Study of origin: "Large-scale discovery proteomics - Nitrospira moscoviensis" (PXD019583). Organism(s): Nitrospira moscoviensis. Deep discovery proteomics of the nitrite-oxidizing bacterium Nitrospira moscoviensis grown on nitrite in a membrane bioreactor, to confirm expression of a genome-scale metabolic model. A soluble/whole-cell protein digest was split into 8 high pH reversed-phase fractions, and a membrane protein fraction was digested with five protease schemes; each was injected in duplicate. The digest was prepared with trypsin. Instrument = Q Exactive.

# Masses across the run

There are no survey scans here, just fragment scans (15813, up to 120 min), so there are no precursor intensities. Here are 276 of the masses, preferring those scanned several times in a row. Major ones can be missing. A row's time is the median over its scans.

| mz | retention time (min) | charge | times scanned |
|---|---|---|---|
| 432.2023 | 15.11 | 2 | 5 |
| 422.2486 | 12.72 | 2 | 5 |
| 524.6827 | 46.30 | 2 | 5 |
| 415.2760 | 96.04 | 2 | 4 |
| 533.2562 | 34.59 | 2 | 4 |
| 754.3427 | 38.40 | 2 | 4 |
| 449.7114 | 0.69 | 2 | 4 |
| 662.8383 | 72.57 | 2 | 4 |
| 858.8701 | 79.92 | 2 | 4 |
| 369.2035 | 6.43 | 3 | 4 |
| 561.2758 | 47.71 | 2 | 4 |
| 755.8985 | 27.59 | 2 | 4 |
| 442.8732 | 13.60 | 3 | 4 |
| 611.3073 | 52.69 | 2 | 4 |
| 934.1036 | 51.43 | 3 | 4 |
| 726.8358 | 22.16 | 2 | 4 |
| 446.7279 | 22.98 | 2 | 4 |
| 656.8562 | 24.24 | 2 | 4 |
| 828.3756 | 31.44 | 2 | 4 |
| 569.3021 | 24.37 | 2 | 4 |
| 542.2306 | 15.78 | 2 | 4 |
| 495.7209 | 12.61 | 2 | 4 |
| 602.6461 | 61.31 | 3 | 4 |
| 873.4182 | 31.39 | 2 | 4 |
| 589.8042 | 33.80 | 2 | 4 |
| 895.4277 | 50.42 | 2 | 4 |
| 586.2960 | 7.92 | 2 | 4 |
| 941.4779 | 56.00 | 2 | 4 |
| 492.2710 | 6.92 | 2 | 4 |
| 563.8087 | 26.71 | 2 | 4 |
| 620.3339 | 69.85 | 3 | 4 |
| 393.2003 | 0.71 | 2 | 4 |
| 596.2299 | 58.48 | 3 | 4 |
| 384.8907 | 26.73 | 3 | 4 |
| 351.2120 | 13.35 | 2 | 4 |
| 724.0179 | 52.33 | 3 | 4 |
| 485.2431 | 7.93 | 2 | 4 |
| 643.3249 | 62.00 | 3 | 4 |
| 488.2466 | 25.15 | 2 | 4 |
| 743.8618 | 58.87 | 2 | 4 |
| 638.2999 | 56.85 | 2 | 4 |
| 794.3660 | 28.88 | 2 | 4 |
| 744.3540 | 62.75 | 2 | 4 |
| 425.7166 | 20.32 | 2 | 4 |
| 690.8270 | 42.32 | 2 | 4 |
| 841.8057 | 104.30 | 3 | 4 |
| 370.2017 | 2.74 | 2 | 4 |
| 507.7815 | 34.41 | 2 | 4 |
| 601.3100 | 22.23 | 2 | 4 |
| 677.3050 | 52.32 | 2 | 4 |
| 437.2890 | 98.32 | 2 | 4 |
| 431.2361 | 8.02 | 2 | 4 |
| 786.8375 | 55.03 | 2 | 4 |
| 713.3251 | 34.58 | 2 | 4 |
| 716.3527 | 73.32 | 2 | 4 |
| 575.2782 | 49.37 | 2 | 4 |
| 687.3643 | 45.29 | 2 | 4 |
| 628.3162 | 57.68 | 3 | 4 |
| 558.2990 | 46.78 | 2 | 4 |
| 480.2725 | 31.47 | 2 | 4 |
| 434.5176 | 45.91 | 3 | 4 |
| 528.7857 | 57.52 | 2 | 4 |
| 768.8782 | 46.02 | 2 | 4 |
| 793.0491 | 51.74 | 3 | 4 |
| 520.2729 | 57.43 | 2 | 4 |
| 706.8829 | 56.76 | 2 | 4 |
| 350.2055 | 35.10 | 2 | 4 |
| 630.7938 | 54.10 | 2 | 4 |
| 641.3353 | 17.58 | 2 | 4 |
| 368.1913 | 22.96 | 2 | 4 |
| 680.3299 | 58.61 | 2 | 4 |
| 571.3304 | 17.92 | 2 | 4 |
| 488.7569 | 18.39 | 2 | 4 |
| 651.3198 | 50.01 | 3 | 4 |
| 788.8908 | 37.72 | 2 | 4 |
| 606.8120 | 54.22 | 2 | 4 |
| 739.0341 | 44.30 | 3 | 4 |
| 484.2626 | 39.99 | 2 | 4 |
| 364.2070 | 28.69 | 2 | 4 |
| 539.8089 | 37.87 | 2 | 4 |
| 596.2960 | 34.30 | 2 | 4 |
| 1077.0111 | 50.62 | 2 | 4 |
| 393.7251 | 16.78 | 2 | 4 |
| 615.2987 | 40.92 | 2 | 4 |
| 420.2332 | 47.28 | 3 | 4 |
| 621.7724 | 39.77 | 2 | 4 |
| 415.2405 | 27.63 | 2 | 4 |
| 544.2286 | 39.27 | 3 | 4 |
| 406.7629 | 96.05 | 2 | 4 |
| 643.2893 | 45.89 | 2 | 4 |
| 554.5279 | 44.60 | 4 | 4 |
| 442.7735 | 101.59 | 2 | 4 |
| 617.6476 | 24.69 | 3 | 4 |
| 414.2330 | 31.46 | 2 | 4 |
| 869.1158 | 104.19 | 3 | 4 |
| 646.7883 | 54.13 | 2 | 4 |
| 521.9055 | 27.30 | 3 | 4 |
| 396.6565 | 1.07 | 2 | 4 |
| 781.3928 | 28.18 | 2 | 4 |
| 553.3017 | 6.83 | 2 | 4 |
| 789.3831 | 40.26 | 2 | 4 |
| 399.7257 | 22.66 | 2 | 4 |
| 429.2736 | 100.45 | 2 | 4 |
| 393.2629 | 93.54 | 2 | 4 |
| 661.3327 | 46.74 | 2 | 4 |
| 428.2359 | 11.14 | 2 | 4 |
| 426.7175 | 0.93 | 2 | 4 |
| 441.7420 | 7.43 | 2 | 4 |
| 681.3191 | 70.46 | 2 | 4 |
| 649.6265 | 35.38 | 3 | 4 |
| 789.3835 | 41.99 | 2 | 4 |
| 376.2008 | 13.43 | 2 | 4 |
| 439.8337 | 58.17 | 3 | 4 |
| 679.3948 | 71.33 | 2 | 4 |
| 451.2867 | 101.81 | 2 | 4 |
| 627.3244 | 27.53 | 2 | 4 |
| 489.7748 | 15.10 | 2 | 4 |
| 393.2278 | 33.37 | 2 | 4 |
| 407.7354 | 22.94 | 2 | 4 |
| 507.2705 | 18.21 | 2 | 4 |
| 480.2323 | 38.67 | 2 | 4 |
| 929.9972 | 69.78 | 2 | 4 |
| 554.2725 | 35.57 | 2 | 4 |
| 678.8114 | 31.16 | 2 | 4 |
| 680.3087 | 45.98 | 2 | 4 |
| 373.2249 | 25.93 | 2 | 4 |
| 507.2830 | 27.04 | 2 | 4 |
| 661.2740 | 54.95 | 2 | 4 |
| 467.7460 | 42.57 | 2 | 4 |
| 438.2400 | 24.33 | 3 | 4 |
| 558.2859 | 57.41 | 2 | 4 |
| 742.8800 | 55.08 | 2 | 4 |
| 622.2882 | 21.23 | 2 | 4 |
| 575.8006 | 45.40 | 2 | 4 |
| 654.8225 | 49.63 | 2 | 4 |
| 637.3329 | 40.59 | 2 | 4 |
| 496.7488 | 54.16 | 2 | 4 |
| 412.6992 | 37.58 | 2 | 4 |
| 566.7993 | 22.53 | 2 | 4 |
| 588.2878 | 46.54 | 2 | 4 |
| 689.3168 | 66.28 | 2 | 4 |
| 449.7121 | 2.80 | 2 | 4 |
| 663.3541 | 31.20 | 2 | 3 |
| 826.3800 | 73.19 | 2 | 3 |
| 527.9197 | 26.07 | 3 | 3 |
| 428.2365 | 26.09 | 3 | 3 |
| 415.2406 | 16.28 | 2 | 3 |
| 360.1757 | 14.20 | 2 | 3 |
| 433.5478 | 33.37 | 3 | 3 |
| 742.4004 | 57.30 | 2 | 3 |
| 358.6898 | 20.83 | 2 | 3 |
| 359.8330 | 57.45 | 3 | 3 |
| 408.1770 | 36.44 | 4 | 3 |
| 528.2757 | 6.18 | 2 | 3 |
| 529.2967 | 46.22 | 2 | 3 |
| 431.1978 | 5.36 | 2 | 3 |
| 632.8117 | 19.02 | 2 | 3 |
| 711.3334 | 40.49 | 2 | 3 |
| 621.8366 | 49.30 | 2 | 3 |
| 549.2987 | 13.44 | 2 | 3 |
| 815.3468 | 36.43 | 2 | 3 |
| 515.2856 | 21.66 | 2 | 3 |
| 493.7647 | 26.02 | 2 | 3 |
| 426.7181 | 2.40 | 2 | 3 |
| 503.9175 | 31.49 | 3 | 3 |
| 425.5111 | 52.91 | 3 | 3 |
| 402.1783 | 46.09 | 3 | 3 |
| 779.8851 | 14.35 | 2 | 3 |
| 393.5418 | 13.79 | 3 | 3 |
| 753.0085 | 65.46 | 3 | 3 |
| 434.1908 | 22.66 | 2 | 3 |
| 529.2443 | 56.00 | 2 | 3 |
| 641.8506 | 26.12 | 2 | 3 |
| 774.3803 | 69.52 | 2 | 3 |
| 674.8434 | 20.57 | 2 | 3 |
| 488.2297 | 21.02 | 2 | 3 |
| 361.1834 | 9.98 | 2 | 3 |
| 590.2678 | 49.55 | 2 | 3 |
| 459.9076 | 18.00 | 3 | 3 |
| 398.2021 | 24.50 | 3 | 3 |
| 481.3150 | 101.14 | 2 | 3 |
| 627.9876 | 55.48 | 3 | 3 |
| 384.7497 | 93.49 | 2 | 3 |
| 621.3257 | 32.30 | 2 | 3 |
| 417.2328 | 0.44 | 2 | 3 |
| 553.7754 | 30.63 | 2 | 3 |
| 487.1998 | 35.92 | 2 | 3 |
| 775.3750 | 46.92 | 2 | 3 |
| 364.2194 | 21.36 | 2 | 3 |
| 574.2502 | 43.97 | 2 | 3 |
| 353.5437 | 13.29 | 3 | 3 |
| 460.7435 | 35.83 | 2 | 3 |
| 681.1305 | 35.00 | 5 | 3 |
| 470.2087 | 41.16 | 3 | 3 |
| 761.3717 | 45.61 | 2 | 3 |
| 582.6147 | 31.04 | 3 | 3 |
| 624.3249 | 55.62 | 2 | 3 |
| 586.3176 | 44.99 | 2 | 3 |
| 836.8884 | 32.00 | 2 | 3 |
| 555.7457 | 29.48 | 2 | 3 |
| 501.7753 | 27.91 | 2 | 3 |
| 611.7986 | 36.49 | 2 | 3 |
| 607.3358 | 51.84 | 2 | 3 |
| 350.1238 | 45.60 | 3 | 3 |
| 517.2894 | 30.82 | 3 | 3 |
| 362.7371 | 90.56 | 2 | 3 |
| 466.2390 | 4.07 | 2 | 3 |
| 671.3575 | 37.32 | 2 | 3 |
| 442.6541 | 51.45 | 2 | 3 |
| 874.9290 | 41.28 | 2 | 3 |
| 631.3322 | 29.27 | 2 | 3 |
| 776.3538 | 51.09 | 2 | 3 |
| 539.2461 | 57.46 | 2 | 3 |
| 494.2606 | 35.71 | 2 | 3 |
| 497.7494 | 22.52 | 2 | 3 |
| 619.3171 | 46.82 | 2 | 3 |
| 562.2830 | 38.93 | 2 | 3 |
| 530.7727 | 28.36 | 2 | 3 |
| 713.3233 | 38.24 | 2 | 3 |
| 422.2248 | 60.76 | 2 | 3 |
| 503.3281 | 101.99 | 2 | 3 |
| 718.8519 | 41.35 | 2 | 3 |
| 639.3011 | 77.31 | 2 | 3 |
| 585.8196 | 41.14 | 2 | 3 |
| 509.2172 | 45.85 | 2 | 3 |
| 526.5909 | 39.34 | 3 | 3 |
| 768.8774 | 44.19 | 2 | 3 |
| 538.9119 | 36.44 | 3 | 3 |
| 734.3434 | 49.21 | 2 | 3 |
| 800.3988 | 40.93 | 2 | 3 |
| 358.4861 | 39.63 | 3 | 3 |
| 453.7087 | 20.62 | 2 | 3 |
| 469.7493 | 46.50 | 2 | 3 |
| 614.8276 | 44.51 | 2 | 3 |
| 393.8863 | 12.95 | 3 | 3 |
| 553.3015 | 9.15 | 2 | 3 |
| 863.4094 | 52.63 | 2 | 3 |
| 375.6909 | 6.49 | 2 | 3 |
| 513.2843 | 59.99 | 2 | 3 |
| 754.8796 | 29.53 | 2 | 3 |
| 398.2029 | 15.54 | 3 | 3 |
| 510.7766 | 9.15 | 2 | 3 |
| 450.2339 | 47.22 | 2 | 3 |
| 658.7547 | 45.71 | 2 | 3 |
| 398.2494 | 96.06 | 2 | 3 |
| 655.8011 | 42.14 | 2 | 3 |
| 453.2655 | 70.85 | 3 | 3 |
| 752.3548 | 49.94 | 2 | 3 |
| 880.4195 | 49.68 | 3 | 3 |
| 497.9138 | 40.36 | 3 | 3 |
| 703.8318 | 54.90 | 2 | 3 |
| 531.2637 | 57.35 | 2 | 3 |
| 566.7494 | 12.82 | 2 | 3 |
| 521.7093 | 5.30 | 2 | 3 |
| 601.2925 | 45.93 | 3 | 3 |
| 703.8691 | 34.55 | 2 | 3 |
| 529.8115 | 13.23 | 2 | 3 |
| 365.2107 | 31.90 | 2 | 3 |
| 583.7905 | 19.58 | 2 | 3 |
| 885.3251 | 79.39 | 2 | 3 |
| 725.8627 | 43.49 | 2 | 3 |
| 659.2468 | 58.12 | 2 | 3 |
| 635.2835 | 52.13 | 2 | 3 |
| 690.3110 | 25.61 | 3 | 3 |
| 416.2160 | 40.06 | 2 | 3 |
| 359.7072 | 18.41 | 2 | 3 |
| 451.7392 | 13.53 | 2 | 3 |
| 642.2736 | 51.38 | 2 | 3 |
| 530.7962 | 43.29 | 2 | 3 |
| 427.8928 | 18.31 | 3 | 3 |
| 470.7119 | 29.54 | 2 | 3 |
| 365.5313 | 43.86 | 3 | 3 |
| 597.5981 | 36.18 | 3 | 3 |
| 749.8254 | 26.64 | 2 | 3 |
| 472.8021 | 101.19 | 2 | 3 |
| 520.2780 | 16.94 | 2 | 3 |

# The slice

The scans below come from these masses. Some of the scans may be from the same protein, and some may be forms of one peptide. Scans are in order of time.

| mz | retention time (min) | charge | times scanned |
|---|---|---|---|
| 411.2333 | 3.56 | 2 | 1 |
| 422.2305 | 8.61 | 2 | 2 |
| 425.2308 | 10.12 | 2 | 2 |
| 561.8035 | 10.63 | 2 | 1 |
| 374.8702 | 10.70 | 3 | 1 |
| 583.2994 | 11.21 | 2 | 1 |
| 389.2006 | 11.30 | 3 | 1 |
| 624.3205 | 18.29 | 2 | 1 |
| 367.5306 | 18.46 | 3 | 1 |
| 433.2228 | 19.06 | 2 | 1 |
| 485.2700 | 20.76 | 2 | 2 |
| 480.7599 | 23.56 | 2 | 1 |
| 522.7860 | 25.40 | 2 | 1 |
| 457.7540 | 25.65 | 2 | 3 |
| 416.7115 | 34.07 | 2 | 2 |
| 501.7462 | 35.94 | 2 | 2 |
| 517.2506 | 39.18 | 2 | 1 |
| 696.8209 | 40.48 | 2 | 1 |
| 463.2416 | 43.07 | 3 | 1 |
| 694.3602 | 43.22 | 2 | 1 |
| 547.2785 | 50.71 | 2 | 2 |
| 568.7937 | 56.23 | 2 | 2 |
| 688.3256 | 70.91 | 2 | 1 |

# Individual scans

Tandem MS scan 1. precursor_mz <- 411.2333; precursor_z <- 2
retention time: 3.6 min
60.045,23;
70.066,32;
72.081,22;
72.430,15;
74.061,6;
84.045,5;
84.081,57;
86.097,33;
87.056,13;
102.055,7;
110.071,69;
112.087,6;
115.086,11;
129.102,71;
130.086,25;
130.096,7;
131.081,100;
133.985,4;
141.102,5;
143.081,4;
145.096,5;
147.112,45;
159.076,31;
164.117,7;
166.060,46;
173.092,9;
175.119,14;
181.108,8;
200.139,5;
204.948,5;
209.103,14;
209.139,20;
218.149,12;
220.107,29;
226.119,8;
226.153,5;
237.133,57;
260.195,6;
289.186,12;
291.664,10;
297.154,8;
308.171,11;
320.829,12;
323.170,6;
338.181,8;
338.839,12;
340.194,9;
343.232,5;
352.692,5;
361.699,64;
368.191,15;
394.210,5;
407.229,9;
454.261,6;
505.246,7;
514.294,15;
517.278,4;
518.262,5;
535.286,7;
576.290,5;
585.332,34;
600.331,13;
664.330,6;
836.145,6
Peptide matches: {"VHAGPAAAK": 0.99}
Protein: Uncharacterized protein (NITMOv2_4475, A0A0K2GIZ3)
Peak identities: 129.102 (y1-H2O), 110.071 (Imm-H), 361.699 (y8 2+), 84.081 (Imm-K-NH3), 237.133 (b2), 147.112 (y1), 585.332 (y7), 70.066 (Imm-P), 130.086 (y1-NH3), 72.081 (Imm-V), 209.139 (a2), 514.294 (y6), 218.149 (y2), 289.186 (y3), 308.171 (b3), 297.154 (int. AGPA), 226.119 (int. AGP), 338.181 (b8 2+), 200.139 (y2-H2O)

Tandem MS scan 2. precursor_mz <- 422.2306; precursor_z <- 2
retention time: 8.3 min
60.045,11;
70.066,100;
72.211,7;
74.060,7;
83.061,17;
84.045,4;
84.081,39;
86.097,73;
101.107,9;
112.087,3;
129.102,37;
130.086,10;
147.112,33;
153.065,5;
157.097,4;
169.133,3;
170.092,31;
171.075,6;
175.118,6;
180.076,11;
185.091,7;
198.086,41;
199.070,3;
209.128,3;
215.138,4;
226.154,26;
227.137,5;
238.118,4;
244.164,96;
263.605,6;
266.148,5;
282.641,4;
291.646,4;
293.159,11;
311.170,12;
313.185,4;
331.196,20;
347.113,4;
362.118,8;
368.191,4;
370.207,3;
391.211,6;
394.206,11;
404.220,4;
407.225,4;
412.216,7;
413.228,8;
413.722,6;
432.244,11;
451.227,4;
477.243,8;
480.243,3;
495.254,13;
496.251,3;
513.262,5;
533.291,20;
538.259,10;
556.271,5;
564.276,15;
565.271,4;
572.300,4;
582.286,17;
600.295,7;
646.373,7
Peptide matches: {"QS[Dehydrated]LTTSPK": 0.90}
Protein: Uncharacterized protein (NITMOv2_4475, A0A0K2GIZ3)
Peak identities: 70.066 (Imm-P), 244.164 (y2), 86.097 (Imm-L/I), 198.086 (b2), 84.081 (Imm-K-NH3), 129.102 (y1-H2O), 147.112 (y1), 170.092 (a2), 226.154 (y2-H2O), 331.196 (y3), 533.291 (y5), 582.286 (b6-H2O), 495.254 (b5-H2O), 311.170 (b3), 293.159 (b3-H2O), 432.244 (y4), 394.206 (b4-H2O), 180.076 (b2-H2O), 60.045 (Imm-S), 130.086 (y1-NH3), 101.107 (Imm-K), 413.228 (precursor-H2O 2+), 600.295 (b6), 185.091 (int. SP), 646.373 (y6), 74.060 (Imm-T), 412.216 (b4), 227.137 (y2-NH3), 513.262 (b5), 84.045 (Imm-Q-NH3), 313.185 (y3-H2O), 215.138 (int. LT), 157.097 (int. SP-CO), 572.300 (a6)

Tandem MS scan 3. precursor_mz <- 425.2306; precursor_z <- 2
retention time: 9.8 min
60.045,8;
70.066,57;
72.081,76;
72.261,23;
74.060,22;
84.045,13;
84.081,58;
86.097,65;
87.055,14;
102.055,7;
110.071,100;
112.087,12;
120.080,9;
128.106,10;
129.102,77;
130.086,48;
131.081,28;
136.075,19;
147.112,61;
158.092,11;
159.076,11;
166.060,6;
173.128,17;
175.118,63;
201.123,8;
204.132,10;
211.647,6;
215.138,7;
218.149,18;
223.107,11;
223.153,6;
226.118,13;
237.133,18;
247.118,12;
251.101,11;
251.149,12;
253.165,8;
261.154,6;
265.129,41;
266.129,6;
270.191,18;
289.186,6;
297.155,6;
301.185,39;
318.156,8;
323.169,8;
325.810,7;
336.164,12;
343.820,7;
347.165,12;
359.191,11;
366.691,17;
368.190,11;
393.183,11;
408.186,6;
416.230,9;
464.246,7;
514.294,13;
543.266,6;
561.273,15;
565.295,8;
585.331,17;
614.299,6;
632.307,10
Against scan 1, this peptide measures about 27.99 Da heavier. Shared peaks include scan 1's y1, y2, y3, y6 and y7. Moved by the same mass: scan 1's b2 to 265.129, b3 to 336.164.
Peptide matches: {"[Formyl]-VHAGPAAAK": 0.85}
Protein: Uncharacterized protein (NITMOv2_4475, A0A0K2GIZ3)
Peak identities: 110.071 (Imm-H), 129.102 (y1-H2O), 72.081 (Imm-V), 147.112 (y1), 84.081 (Imm-K-NH3), 70.066 (Imm-P), 130.086 (y1-NH3), 265.129 (b2), 218.149 (y2), 237.133 (a2), 585.331 (y7), 561.273 (b6), 226.118 (int. AGP), 514.294 (y6), 336.164 (b3), 247.118 (b2-H2O), 393.183 (b4), 632.307 (b7), 416.230 (precursor-H2O 2+), 318.156 (b3-H2O), 201.123 (y2-NH3), 297.155 (int. AGPA), 614.299 (b7-H2O), 289.186 (y3), 543.266 (b6-H2O)

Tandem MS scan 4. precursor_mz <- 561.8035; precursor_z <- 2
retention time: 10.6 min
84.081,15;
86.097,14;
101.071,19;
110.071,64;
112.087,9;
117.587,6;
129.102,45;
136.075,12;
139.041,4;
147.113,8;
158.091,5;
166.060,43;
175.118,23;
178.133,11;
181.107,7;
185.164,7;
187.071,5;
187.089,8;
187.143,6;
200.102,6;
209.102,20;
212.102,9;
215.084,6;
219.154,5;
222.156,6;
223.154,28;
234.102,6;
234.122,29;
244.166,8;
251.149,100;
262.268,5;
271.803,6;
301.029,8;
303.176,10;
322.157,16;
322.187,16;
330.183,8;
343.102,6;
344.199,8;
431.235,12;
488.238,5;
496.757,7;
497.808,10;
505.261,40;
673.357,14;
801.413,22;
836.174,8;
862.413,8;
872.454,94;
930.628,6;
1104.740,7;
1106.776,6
Peptide matches: {"LHAQIEQQR": 0.99}
Protein: Uncharacterized protein (NITMOv2_3056, A0A0K2GES9)
Peak identities: 251.149 (b2), 872.454 (y7), 110.071 (Imm-H), 505.261 (y8 2+), 223.154 (a2), 175.118 (y1), 801.413 (y6), 209.102 (int. HA), 101.071 (Imm-Q), 322.187 (b3), 673.357 (y5), 86.097 (Imm-L/I), 431.235 (y3), 303.176 (y2), 112.087 (Imm-R-NH3), 181.107 (int. HA-CO), 200.102 (int. AQ), 158.091 (y1-NH3)

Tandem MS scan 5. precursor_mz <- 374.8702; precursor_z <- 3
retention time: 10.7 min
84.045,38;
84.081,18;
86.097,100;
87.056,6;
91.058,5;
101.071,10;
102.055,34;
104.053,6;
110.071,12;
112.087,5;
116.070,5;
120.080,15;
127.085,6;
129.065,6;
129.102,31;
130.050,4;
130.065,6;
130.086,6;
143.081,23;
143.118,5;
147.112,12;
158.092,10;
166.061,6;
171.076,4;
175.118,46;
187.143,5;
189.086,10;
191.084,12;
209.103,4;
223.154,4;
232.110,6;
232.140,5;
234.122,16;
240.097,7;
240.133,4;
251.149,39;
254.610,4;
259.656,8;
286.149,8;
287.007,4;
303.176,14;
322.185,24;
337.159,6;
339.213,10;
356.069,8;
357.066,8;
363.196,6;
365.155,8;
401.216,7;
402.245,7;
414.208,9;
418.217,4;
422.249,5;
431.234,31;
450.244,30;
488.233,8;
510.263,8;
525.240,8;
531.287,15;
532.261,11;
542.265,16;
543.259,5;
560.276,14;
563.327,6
Same neutral mass as scan 4, at another charge and at about the same time. Recurring here: scan 4's b2, b3, y1, y2 and y3.
Peptide matches: {"LHAQIEQQR": 0.99}
Protein: Uncharacterized protein (NITMOv2_3056, A0A0K2GES9)
Peak identities: 86.097 (Imm-L/I), 175.118 (y1), 251.149 (b2), 84.045 (Imm-E-H2O), 102.055 (Imm-E), 431.234 (y3), 450.244 (b4), 322.185 (b3), 542.265 (y4-H2O), 560.276 (y4), 303.176 (y2), 110.071 (Imm-H), 158.092 (y1-NH3), 101.071 (Imm-Q), 414.208 (y3-NH3), 286.149 (y2-NH3), 401.216 (y6 2+), 563.327 (b5), 337.159 (int. HAQ), 112.087 (Imm-R-NH3), 422.249 (a4), 209.103 (int. HA), 223.154 (a2)

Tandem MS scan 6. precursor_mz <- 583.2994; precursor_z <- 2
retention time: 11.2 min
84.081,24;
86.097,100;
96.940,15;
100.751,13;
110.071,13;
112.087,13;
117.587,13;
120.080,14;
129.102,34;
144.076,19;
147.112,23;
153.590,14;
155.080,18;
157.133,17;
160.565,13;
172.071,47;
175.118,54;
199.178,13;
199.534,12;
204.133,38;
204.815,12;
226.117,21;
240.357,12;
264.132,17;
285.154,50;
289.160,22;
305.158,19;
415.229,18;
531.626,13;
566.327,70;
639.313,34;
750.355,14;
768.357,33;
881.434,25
Peptide matches: {"NGLIESHNGPK": 0.99}
Protein: Putative Transcription factor IscR (NITMOv2_4318, A0A0K2GIK0)
Peak identities: 86.097 (Imm-L/I), 285.154 (b3), 172.071 (b2), 639.313 (y6), 129.102 (y1-H2O), 768.357 (y7), 881.434 (y8), 84.081 (Imm-K-NH3), 147.112 (y1), 144.076 (a2), 155.080 (int. GP), 415.229 (y4), 750.355 (y7-H2O), 110.071 (Imm-H)

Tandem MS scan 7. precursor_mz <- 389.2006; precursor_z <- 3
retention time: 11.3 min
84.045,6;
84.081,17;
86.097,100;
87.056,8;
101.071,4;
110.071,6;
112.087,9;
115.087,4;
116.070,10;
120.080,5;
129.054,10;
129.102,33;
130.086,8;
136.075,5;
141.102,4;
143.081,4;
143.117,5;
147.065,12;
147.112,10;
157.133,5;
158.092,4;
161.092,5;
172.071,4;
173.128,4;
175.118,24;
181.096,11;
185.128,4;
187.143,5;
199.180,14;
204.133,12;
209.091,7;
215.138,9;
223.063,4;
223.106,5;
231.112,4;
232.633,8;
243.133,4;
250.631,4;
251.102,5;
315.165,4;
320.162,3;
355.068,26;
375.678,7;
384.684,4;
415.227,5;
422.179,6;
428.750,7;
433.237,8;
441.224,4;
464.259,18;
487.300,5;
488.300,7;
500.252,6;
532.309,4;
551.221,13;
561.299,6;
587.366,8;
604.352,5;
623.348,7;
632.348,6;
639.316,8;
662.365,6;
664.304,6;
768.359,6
Same neutral mass as scan 6, at another charge and at about the same time. The peaks in common include scan 6's b2, y1, y4, y6 and y7.
Peptide matches: {"NGLIESHNGPK": 0.99}
Protein: Putative Transcription factor IscR (NITMOv2_4318, A0A0K2GIK0)
Peak identities: 86.097 (Imm-L/I), 129.102 (y1-H2O), 84.081 (Imm-K-NH3), 147.112 (y1), 639.316 (y6), 130.086 (y1-NH3), 87.056 (a1), 375.678 (y7-H2O 2+), 768.359 (y7), 84.045 (Imm-E-H2O), 110.071 (Imm-H), 415.227 (y4), 441.224 (y8 2+), 384.684 (y7 2+), 172.071 (b2), 320.162 (y6 2+)

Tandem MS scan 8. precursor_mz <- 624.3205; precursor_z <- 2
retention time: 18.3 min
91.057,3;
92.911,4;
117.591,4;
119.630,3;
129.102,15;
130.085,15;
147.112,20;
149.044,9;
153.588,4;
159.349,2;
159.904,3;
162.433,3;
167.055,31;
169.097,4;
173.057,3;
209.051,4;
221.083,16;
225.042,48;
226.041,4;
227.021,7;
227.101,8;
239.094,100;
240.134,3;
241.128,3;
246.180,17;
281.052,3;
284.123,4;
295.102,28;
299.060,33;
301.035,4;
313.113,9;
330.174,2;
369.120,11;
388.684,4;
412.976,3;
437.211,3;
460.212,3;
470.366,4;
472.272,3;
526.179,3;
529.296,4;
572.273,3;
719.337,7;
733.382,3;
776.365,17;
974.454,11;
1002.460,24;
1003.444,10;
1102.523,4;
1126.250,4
Peptide matches: {"TRQEGFGPEVK": 0.99}
Protein: Glutamyl-tRNA(Gln) amidotransferase subunit A (gatA, A0A0K2GG32)
Peak identities: 1002.460 (b9), 147.112 (y1), 246.180 (y2), 776.365 (b7), 129.102 (y1-H2O), 130.085 (y1-NH3), 719.337 (b6), 529.296 (y5), 388.684 (b7 2+), 284.123 (int. GPE), 472.272 (y4), 437.211 (b8 2+), 241.128 (b2-NH3), 572.273 (b5), 733.382 (y7), 330.174 (y6-NH3 2+)

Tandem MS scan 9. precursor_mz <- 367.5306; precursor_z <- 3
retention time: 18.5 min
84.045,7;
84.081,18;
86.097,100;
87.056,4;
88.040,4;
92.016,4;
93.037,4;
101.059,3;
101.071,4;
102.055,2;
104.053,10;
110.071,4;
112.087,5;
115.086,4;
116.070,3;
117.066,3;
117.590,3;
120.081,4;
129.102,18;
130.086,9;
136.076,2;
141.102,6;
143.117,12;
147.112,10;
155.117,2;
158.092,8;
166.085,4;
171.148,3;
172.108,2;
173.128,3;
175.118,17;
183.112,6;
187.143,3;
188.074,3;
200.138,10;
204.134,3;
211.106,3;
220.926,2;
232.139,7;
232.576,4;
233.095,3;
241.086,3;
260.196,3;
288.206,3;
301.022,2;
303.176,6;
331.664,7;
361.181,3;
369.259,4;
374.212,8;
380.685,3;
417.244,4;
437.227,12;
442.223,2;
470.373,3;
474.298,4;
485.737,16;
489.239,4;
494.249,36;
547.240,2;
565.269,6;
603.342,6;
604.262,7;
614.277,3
Peptide matches: {"INIRDDAAGR": 0.99}
Protein: Transcriptional regulator, AraC family (NITMOv2_1714, A0A0K2GB84)
Peak identities: 86.097 (Imm-L/I), 494.249 (y9 2+), 175.118 (y1), 485.737 (y9-NH3 2+), 437.227 (y8 2+), 200.138 (a2), 158.092 (y1-NH3), 374.212 (y4), 232.139 (y2), 604.262 (y6), 303.176 (y3), 112.087 (Imm-R-NH3), 489.239 (y5), 88.040 (Imm-D), 87.056 (Imm-N), 380.685 (y7 2+), 211.106 (b2-NH3)

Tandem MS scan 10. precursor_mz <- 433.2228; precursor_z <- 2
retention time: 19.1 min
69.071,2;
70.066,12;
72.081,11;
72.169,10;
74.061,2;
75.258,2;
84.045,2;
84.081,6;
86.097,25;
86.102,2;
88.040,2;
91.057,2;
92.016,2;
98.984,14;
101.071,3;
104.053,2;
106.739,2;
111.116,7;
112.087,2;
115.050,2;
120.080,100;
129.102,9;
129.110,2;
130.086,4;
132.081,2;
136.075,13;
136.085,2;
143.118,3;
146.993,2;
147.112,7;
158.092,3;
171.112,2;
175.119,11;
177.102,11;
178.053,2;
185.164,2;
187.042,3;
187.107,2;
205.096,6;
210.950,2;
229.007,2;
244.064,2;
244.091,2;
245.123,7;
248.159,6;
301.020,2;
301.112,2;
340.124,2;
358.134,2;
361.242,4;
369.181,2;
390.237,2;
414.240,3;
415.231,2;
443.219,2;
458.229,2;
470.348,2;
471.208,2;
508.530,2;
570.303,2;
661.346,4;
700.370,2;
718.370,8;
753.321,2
Peptide matches: {"FGGGGELTK": 0.99}
Protein: Transcriptional regulator, AraC family (NITMOv2_1714, A0A0K2GB84)
Peak identities: 120.080 (Imm-F), 86.097 (Imm-L/I), 177.102 (a2), 129.102 (y1-H2O), 718.370 (y8), 147.112 (y1), 205.096 (b2), 248.159 (y2), 84.081 (Imm-K-NH3), 661.346 (y7), 130.086 (y1-NH3), 361.242 (y3), 74.061 (Imm-T), 84.045 (Imm-E-H2O), 301.112 (int. GGGE), 115.050 (int. GG), 244.091 (int. GGE)

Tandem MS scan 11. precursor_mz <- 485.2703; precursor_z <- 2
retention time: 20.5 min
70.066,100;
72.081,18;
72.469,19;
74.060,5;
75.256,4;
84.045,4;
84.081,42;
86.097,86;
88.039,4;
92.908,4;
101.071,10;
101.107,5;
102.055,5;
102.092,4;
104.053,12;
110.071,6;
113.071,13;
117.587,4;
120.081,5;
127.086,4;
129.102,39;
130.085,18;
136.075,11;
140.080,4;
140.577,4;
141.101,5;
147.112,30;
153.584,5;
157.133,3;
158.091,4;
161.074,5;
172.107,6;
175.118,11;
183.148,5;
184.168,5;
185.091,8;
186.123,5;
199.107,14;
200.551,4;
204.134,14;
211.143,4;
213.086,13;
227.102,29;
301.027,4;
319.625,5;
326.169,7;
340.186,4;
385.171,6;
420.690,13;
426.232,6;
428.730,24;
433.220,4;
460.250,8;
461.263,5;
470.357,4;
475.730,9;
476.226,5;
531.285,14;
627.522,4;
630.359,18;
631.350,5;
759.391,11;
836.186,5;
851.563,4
Peptide matches: {"LPEVAGAQGK": 0.99}
Protein: Uncharacterized protein (NITMOv2_4475, A0A0K2GIZ3)
Peak identities: 70.066 (Imm-P), 86.097 (Imm-L/I), 84.081 (Imm-K-NH3), 129.102 (y1-H2O), 147.112 (y1), 227.102 (int. PE), 428.730 (y9 2+), 130.085 (y1-NH3), 630.359 (y7), 72.081 (Imm-V), 199.107 (int. PE-CO), 531.285 (y6), 204.134 (y2), 759.391 (y8), 101.071 (Imm-Q), 460.250 (y5), 326.169 (int. PEV), 183.148 (a2), 102.055 (Imm-E), 101.107 (Imm-K), 186.123 (y2-H2O), 84.045 (Imm-E-H2O), 340.186 (b3), 211.143 (b2)

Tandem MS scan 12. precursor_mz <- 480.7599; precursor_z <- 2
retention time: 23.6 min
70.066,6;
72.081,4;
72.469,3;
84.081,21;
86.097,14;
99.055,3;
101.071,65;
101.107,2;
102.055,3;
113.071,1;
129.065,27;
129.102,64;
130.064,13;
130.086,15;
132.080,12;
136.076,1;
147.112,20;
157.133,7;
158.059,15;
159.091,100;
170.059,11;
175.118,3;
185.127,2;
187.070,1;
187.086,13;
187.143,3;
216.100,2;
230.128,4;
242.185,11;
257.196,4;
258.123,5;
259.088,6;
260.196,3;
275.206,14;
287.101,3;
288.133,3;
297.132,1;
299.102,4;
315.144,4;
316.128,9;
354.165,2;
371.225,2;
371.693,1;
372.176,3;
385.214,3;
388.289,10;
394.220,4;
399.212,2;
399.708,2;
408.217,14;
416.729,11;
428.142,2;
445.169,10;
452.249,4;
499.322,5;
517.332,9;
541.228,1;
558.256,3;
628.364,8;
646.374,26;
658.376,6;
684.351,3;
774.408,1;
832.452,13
Peptide matches: {"GAWEELKK": 0.99}
Protein: Uncharacterized protein (NITMOv2_4475, A0A0K2GIZ3)
Peak identities: 159.091 (Imm-W), 101.071 (a2), 129.102 (y1-H2O), 129.065 (b2), 646.374 (y5), 84.081 (Imm-K-NH3), 147.112 (y1), 130.086 (y1-NH3), 408.217 (y6-NH3 2+), 86.097 (Imm-L/I), 275.206 (y2), 832.452 (y6), 242.185 (int. LK), 416.729 (y6 2+), 445.169 (int. WEE), 388.289 (y3), 517.332 (y4), 316.128 (int. WE), 628.364 (y5-H2O), 258.123 (int. AW), 499.322 (y4-H2O), 230.128 (int. AW-CO), 315.144 (b3), 452.249 (y7 2+), 257.196 (y2-H2O), 372.176 (int. EEL), 558.256 (int. WEEL), 288.133 (int. WE-CO), 102.055 (Imm-E), 101.107 (Imm-K), 354.165 (int. EEL-H2O), 371.225 (int. ELK), 297.132 (b3-H2O)

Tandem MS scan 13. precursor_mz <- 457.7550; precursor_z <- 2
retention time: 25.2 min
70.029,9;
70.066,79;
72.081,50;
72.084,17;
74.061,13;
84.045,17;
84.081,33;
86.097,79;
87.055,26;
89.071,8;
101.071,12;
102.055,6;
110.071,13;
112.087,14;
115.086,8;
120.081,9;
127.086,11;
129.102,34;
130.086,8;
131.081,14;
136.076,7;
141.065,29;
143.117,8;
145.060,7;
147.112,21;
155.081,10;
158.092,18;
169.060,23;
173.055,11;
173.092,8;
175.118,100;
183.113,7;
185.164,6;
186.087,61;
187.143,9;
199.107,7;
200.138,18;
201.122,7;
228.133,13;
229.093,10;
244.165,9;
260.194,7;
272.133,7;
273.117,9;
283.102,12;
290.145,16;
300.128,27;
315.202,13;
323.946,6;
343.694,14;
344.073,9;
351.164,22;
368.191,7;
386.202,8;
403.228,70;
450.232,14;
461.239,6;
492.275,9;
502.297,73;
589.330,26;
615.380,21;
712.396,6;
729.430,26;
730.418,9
Peptide matches: {"ANNLVLDR": 0.99}
Protein: Uncharacterized protein (NITMOv2_3422, A0A0K2GG25)
Peak identities: 175.118 (y1), 86.097 (Imm-L/I), 502.297 (y4), 403.228 (y3), 186.087 (b2), 72.081 (Imm-V), 300.128 (b3), 87.055 (Imm-N), 169.060 (b2-NH3), 615.380 (y5), 200.138 (int. NL-CO), 158.092 (a2), 290.145 (y2), 112.087 (Imm-R-NH3), 228.133 (int. NL), 283.102 (b3-NH3), 229.093 (int. NN), 273.117 (y2-NH3), 386.202 (y3-NH3), 272.133 (a3), 712.396 (y6-NH3)

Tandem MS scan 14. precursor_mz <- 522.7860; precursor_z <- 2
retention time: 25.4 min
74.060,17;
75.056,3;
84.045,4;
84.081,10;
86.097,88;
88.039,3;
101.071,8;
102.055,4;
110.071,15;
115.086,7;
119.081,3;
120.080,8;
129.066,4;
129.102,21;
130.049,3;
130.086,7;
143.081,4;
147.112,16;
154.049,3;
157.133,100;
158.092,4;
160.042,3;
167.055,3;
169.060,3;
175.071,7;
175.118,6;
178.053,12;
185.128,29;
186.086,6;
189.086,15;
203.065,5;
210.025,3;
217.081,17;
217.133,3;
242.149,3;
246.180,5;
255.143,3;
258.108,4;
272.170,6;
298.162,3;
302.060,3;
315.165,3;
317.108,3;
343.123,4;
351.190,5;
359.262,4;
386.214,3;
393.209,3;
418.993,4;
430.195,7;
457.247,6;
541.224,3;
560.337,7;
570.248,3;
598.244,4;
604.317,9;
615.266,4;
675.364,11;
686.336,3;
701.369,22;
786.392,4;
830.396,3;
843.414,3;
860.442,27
Peptide matches: {"ALGQDSNLVK": 0.99}
Protein: Putative Carbohydrate/purine kinase, PfkB family (NITMOv2_3689, A0A0K2GGL4)
Peak identities: 157.133 (a2), 86.097 (Imm-L/I), 185.128 (b2), 860.442 (y8), 129.102 (y1-H2O), 147.112 (y1), 675.364 (y6), 84.081 (Imm-K-NH3), 101.071 (Imm-Q), 560.337 (y5), 175.071 (int. DS-CO), 130.086 (y1-NH3), 186.086 (int. GQ), 246.180 (y2), 203.065 (int. DS), 84.045 (Imm-Q-NH3), 158.092 (int. GQ-CO), 359.262 (y3), 786.392 (y7-NH3), 315.165 (int. SNL), 843.414 (y8-NH3), 317.108 (int. DSN), 393.209 (y7-H2O 2+), 88.039 (Imm-D), 242.149 (b3)
Likely co-fragmented peptide: SEEPFANPR (2+, m/z 523.75): 175.118 (y1), 217.081 (b2), 272.170 (y2), 386.214 (y3), 457.247 (y4), 604.317 (y5), 701.369 (y6)

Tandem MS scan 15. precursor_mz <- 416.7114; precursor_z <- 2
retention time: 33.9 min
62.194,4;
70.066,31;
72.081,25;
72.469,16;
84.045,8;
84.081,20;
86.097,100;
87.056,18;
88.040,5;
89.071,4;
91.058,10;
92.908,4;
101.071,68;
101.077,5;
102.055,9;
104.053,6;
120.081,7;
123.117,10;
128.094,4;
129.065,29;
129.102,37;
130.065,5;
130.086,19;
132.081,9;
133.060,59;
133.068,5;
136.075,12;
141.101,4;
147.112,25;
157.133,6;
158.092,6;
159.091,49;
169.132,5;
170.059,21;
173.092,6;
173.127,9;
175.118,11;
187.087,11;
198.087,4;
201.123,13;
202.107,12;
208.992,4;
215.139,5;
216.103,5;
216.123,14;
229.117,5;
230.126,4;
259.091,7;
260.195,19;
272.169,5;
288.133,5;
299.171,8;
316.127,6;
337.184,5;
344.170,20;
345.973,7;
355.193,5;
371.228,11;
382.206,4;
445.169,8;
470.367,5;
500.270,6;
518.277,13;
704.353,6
Relative to scan 12, the neutral mass is about 128.10 Da lighter. Shared peaks include scan 12's b2 and y1. Shifted by that mass: that scan's y3 to 260.195 (y2 here), y5 to 518.277 (y4 here), y6 to 704.353 (y5 here).
Peptide matches: {"GAWEELK": 0.95}
Protein: Uncharacterized protein (NITMOv2_4475, A0A0K2GIZ3)
Peak identities: 86.097 (Imm-L/I), 101.071 (a2), 159.091 (Imm-W), 129.102 (y1-H2O), 129.065 (b2), 147.112 (y1), 344.170 (y5-NH3 2+), 84.081 (Imm-K-NH3), 260.195 (y2), 130.086 (y1-NH3), 518.277 (y4), 371.228 (y3-H2O), 102.055 (Imm-E), 445.169 (int. WEE), 84.045 (Imm-E-H2O), 259.091 (int. EE), 500.270 (y4-H2O), 316.127 (int. WE), 704.353 (y5), 288.133 (int. WE-CO)

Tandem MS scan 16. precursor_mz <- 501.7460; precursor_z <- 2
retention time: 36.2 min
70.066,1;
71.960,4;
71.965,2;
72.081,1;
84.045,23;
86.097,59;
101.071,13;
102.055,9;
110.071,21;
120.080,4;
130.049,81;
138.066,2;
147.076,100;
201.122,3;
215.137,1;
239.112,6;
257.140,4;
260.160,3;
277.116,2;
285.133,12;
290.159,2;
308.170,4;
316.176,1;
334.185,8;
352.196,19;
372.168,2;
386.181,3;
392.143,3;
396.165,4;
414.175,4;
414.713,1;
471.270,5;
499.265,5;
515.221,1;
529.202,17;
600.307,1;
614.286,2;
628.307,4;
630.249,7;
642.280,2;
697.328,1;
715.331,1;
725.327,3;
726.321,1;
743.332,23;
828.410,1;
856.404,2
Peptide matches: {"LTHFEDIQ": 0.99}
Protein: Putative Carbohydrate/purine kinase, PfkB family (NITMOv2_3689, A0A0K2GGL4)
Peak identities: 147.076 (y1), 130.049 (y1-NH3), 86.097 (Imm-L/I), 84.045 (Imm-E-H2O), 743.332 (b6), 110.071 (Imm-H), 352.196 (b3), 529.202 (int. HFED), 101.071 (Imm-Q), 285.133 (int. HF), 102.055 (Imm-E), 334.185 (b3-H2O), 239.112 (int. TH), 499.265 (b4), 471.270 (a4), 414.175 (int. HFE), 396.165 (int. HFE-H2O), 257.140 (int. HF-CO), 120.080 (Imm-F), 628.307 (b5), 725.327 (b6-H2O), 392.143 (int. FED), 260.160 (y2), 386.181 (int. THF), 372.168 (b6 2+), 277.116 (int. FE), 515.221 (int. THFE), 215.137 (b2), 600.307 (a5)

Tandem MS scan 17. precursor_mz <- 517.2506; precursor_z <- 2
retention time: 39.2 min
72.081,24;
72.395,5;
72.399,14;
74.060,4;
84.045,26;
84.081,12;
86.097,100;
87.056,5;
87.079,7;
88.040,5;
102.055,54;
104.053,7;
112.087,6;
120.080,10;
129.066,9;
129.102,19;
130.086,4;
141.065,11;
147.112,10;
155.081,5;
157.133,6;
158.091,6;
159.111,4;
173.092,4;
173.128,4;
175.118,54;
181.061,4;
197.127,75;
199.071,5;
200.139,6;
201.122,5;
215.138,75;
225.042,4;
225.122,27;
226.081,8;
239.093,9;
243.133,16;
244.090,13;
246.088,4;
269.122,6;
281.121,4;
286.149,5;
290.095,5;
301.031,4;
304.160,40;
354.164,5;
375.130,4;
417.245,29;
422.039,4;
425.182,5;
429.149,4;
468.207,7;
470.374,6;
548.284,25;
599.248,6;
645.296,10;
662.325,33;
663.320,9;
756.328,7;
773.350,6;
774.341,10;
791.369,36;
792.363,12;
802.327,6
Peptide matches: {"ELENMIER": 0.99}
Protein: Sigma-54 dependent transcriptional regulator (NITMOv2_3630, A0A0K2GHD4)
Peak identities: 86.097 (Imm-L/I), 215.138 (a2), 175.118 (y1), 102.055 (a1), 304.160 (y2), 791.369 (y6), 662.325 (y5), 417.245 (y3), 225.122 (b2-H2O), 84.045 (Imm-E-H2O), 548.284 (y4), 243.133 (b2), 244.090 (int. EN), 645.296 (y5-NH3), 774.341 (y6-NH3), 226.081 (int. EN-H2O), 104.053 (Imm-M), 468.207 (b4-H2O), 599.248 (b5-H2O), 158.091 (y1-NH3), 112.087 (Imm-R-NH3), 286.149 (y2-H2O), 354.164 (b3-H2O), 87.056 (Imm-N), 246.088 (int. NM), 375.130 (int. ENM)

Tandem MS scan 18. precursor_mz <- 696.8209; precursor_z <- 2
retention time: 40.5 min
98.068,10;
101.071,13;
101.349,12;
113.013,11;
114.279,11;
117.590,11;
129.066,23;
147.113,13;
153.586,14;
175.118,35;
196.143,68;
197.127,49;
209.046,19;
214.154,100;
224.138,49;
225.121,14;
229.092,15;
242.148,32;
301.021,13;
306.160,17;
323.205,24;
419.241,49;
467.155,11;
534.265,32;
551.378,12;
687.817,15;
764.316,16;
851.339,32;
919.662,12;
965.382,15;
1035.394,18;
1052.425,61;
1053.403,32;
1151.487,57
Peptide matches: {"QIVSNSDDDLMR": 0.99}
Protein: S-transferase (yqjG, A0A0K2GH94)
Peak identities: 214.154 (a2), 1052.425 (y9), 1151.487 (y10), 419.241 (y3), 224.138 (b2-H2O), 175.118 (y1), 242.148 (b2), 534.265 (y4), 851.339 (y7), 323.205 (b3-H2O), 1035.394 (y9-NH3), 306.160 (y2), 764.316 (y6), 687.817 (precursor-H2O 2+), 965.382 (y8), 225.121 (b2-NH3), 101.071 (a1)

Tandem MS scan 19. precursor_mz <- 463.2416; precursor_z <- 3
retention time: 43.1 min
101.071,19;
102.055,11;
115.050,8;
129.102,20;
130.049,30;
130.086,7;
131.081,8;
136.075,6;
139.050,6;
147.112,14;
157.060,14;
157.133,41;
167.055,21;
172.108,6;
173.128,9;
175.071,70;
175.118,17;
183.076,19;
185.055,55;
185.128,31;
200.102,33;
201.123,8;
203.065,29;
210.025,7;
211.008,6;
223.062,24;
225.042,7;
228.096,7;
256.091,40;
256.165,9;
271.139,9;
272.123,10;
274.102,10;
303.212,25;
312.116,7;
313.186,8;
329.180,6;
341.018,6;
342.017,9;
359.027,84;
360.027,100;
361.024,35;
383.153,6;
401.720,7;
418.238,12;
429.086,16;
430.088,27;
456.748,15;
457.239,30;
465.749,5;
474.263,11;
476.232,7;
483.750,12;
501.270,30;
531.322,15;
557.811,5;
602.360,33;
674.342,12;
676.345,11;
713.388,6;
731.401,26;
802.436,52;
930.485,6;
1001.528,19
Peptide matches: {"DSALAQAEALDRK": 0.99}
Protein: Glutamyl-tRNA(Gln) amidotransferase subunit A (gatA, A0A0K2GG32)
Peak identities: 175.071 (a2), 185.055 (b2-H2O), 802.436 (y7), 157.133 (int. AL-CO), 256.091 (b3-H2O), 200.102 (int. AQ), 602.360 (y5), 185.128 (int. AL), 501.270 (y9 2+), 457.239 (precursor-H2O 3+), 203.065 (b2), 731.401 (y6), 303.212 (y2), 129.102 (y1-H2O), 1001.528 (y9), 101.071 (Imm-Q), 531.322 (y4), 456.748 (y8-H2O 2+), 147.112 (y1), 418.238 (y3), 102.055 (Imm-E), 274.102 (b3), 272.123 (int. AEA), 256.165 (int. ALA), 271.139 (int. AQA), 313.186 (int. LAQ), 130.086 (y1-NH3), 401.720 (y7 2+), 713.388 (y6-H2O), 172.108 (int. AQ-CO), 557.811 (y10 2+), 465.749 (y8 2+)

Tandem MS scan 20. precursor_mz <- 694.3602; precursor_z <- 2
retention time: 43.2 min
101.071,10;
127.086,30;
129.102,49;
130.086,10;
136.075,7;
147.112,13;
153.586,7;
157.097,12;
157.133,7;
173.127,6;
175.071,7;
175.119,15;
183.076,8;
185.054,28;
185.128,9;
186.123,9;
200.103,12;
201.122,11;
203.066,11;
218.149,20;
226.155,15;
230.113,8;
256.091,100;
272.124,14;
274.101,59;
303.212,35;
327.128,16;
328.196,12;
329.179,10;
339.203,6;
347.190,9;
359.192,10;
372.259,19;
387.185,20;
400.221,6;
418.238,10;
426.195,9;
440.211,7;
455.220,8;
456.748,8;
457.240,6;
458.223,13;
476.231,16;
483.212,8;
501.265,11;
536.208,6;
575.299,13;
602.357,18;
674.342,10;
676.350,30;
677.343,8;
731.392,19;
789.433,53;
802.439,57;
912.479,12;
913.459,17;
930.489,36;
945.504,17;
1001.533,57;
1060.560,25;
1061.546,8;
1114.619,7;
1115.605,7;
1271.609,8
The same neutral mass as scan 19, at another charge and at about the same time. The peaks in common include scan 19's y1, y2, y3, y5, y6, y7, y9 and y9 2+.
Peptide matches: {"DSALAQAEALDRK": 0.99}
Protein: Glutamyl-tRNA(Gln) amidotransferase subunit A (gatA, A0A0K2GG32)
Peak identities: 256.091 (b3-H2O), 274.101 (b3), 802.439 (y7), 1001.533 (y9), 129.102 (y1-H2O), 930.489 (y8), 303.212 (y2), 185.054 (b2-H2O), 387.185 (b4), 731.392 (y6), 602.357 (y5), 913.459 (y8-NH3), 272.124 (int. AEA), 147.112 (y1), 458.223 (b5), 200.103 (int. AQ), 912.479 (y8-H2O), 203.066 (b2), 501.265 (y9 2+), 101.071 (Imm-Q), 359.192 (a4), 130.086 (y1-NH3), 418.238 (y3), 185.128 (int. AL), 456.748 (y8-H2O 2+), 157.133 (int. AL-CO), 1114.619 (y10), 175.071 (a2), 440.211 (b5-H2O), 400.221 (y3-H2O), 457.240 (y8-NH3 2+)

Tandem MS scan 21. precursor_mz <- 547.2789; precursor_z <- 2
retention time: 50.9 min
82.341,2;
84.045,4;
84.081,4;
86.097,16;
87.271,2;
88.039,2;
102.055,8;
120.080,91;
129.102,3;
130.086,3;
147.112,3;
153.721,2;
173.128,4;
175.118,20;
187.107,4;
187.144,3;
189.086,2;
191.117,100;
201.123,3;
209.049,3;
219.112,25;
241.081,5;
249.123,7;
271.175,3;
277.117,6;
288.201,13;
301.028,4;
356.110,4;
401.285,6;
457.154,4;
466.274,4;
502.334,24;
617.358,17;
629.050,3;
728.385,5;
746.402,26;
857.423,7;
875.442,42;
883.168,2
Peptide matches: {"AFEEDTLLR": 0.99}
Protein: Glutamyl-tRNA(Gln) amidotransferase subunit A (gatA, A0A0K2GG32)
Peak identities: 191.117 (a2), 120.080 (Imm-F), 875.442 (y7), 746.402 (y6), 219.112 (b2), 502.334 (y4), 175.118 (y1), 617.358 (y5), 86.097 (Imm-L/I), 288.201 (y2), 102.055 (Imm-E), 249.123 (int. FE-CO), 401.285 (y3), 277.117 (int. FE), 728.385 (y6-H2O), 84.045 (Imm-E-H2O), 271.175 (y2-NH3), 88.039 (Imm-D)

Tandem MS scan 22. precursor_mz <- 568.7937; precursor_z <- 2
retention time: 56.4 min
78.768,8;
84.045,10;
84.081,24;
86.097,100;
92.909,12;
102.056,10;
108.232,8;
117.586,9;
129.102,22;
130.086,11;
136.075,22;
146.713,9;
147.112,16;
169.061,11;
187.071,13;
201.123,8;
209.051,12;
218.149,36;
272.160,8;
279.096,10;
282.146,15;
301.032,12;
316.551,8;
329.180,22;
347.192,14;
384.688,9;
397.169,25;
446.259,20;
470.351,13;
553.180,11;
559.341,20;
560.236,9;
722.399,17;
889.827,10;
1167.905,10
Peptide matches: {"EGLDYLVEAK": 0.99}
Protein: Phospho-2-dehydro-3-deoxyheptonate aldolase (aroF, A0A0K2G860)
Peak identities: 86.097 (Imm-L/I), 218.149 (y2), 397.169 (b4-H2O), 84.081 (Imm-K-NH3), 129.102 (y1-H2O), 329.180 (y3-H2O), 136.075 (Imm-Y), 559.341 (y5), 446.259 (y4), 722.399 (y6), 147.112 (y1), 282.146 (b3-H2O), 347.192 (y3), 187.071 (b2), 169.061 (b2-H2O), 130.086 (y1-NH3), 102.056 (a1), 279.096 (int. DY), 84.045 (Imm-E-H2O), 560.236 (b5-H2O), 272.160 (a3), 201.123 (y2-NH3)

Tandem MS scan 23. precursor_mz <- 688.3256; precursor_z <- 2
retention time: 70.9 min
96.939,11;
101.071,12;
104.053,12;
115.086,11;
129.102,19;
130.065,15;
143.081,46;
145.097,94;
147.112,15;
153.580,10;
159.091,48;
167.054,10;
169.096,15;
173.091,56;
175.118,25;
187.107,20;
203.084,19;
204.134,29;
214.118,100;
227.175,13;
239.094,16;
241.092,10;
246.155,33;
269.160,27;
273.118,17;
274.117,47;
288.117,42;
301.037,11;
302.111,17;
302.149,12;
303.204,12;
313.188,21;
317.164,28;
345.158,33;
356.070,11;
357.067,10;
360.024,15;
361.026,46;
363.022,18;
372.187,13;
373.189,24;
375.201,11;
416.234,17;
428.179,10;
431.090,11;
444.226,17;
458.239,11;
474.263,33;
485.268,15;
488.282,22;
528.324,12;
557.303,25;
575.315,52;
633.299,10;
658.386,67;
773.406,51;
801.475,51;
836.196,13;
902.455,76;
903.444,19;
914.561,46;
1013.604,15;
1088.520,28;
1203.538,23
Peptide matches: {"TADWEDGLLEAR": 0.99}
Protein: O-methyltransferase, family 2:Generic methyltransferase (NITMOv2_1322, A0A0K2G9Y2)
Peak identities: 145.097 (a2), 902.455 (y8), 658.386 (y6), 173.091 (b2), 773.406 (y7), 159.091 (Imm-W), 288.117 (b3), 246.155 (y2), 175.118 (y1), 488.282 (y4), 375.201 (y3)

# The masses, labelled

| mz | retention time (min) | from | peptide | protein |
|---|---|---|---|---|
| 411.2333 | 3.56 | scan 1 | VHAGPAAAK | Uncharacterized protein (A0A0K2GIZ3) |
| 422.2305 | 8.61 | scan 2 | QS[Dehydrated]LTTSPK | Uncharacterized protein (A0A0K2GIZ3) |
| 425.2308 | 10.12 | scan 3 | [Formyl]-VHAGPAAAK | Uncharacterized protein (A0A0K2GIZ3) |
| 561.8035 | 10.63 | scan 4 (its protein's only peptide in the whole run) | LHAQIEQQR | Uncharacterized protein (A0A0K2GES9) (rests on one peptide) |
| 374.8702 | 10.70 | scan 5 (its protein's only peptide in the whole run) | LHAQIEQQR | Uncharacterized protein (A0A0K2GES9) (rests on one peptide) |
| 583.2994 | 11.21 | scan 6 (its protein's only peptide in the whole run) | NGLIESHNGPK | Putative Transcription factor IscR (A0A0K2GIK0) (rests on one peptide) |
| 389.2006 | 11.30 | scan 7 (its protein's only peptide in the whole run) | NGLIESHNGPK | Putative Transcription factor IscR (A0A0K2GIK0) (rests on one peptide) |
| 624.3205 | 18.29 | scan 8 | TRQEGFGPEVK | gatA |
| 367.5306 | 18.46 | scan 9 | INIRDDAAGR | Transcriptional regulator, AraC family (A0A0K2GB84) |
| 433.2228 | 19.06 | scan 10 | FGGGGELTK | Transcriptional regulator, AraC family (A0A0K2GB84) |
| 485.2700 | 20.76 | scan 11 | LPEVAGAQGK | Uncharacterized protein (A0A0K2GIZ3) |
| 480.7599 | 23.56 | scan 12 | GAWEELKK | Uncharacterized protein (A0A0K2GIZ3) |
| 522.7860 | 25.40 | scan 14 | ALGQDSNLVK | Putative Carbohydrate/purine kinase, PfkB family (A0A0K2GGL4) |
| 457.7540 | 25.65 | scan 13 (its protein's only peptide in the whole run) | ANNLVLDR | Uncharacterized protein (A0A0K2GG25) (rests on one peptide) |
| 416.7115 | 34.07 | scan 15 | GAWEELK | Uncharacterized protein (A0A0K2GIZ3) |
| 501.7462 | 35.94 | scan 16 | LTHFEDIQ | Putative Carbohydrate/purine kinase, PfkB family (A0A0K2GGL4) |
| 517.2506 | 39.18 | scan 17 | ELENMIER | Sigma-54 dependent transcriptional regulator (A0A0K2GHD4) |
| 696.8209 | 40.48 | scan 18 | QIVSNSDDDLMR | yqjG |
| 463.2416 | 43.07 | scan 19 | DSALAQAEALDRK | gatA |
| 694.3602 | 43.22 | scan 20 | DSALAQAEALDRK | gatA |
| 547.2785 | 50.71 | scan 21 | AFEEDTLLR | gatA |
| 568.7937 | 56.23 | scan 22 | EGLDYLVEAK | aroF |
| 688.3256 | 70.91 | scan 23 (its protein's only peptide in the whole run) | TADWEDGLLEAR | O-methyltransferase, family 2:Generic methyltransferase (A0A0K2G9Y2) (rests on one peptide) |

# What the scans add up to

- Scans 1, 2, 3, 11, 12 and 15: 5 peptides of Uncharacterized protein (NITMOv2_4475, A0A0K2GIZ3). These scans cover residues 92-99, 103-111, 142-151 and 178-185 of its 218 residues.
- Scans 8, 19, 20 and 21: 3 peptides of Glutamyl-tRNA(Gln) amidotransferase subunit A (gatA, A0A0K2GG32). These scans cover residues 49-61, 347-357 and 461-469 of its 488 residues.
- Scans 9 and 10: 2 peptides of Transcriptional regulator, AraC family (NITMOv2_1714, A0A0K2GB84). These scans cover residues 116-124 and 150-159 of its 339 residues.
- Scans 14 and 16: 2 peptides of Putative Carbohydrate/purine kinase, PfkB family (NITMOv2_3689, A0A0K2GGL4). These scans cover residues 177-186 and 297-304 of its 304 residues.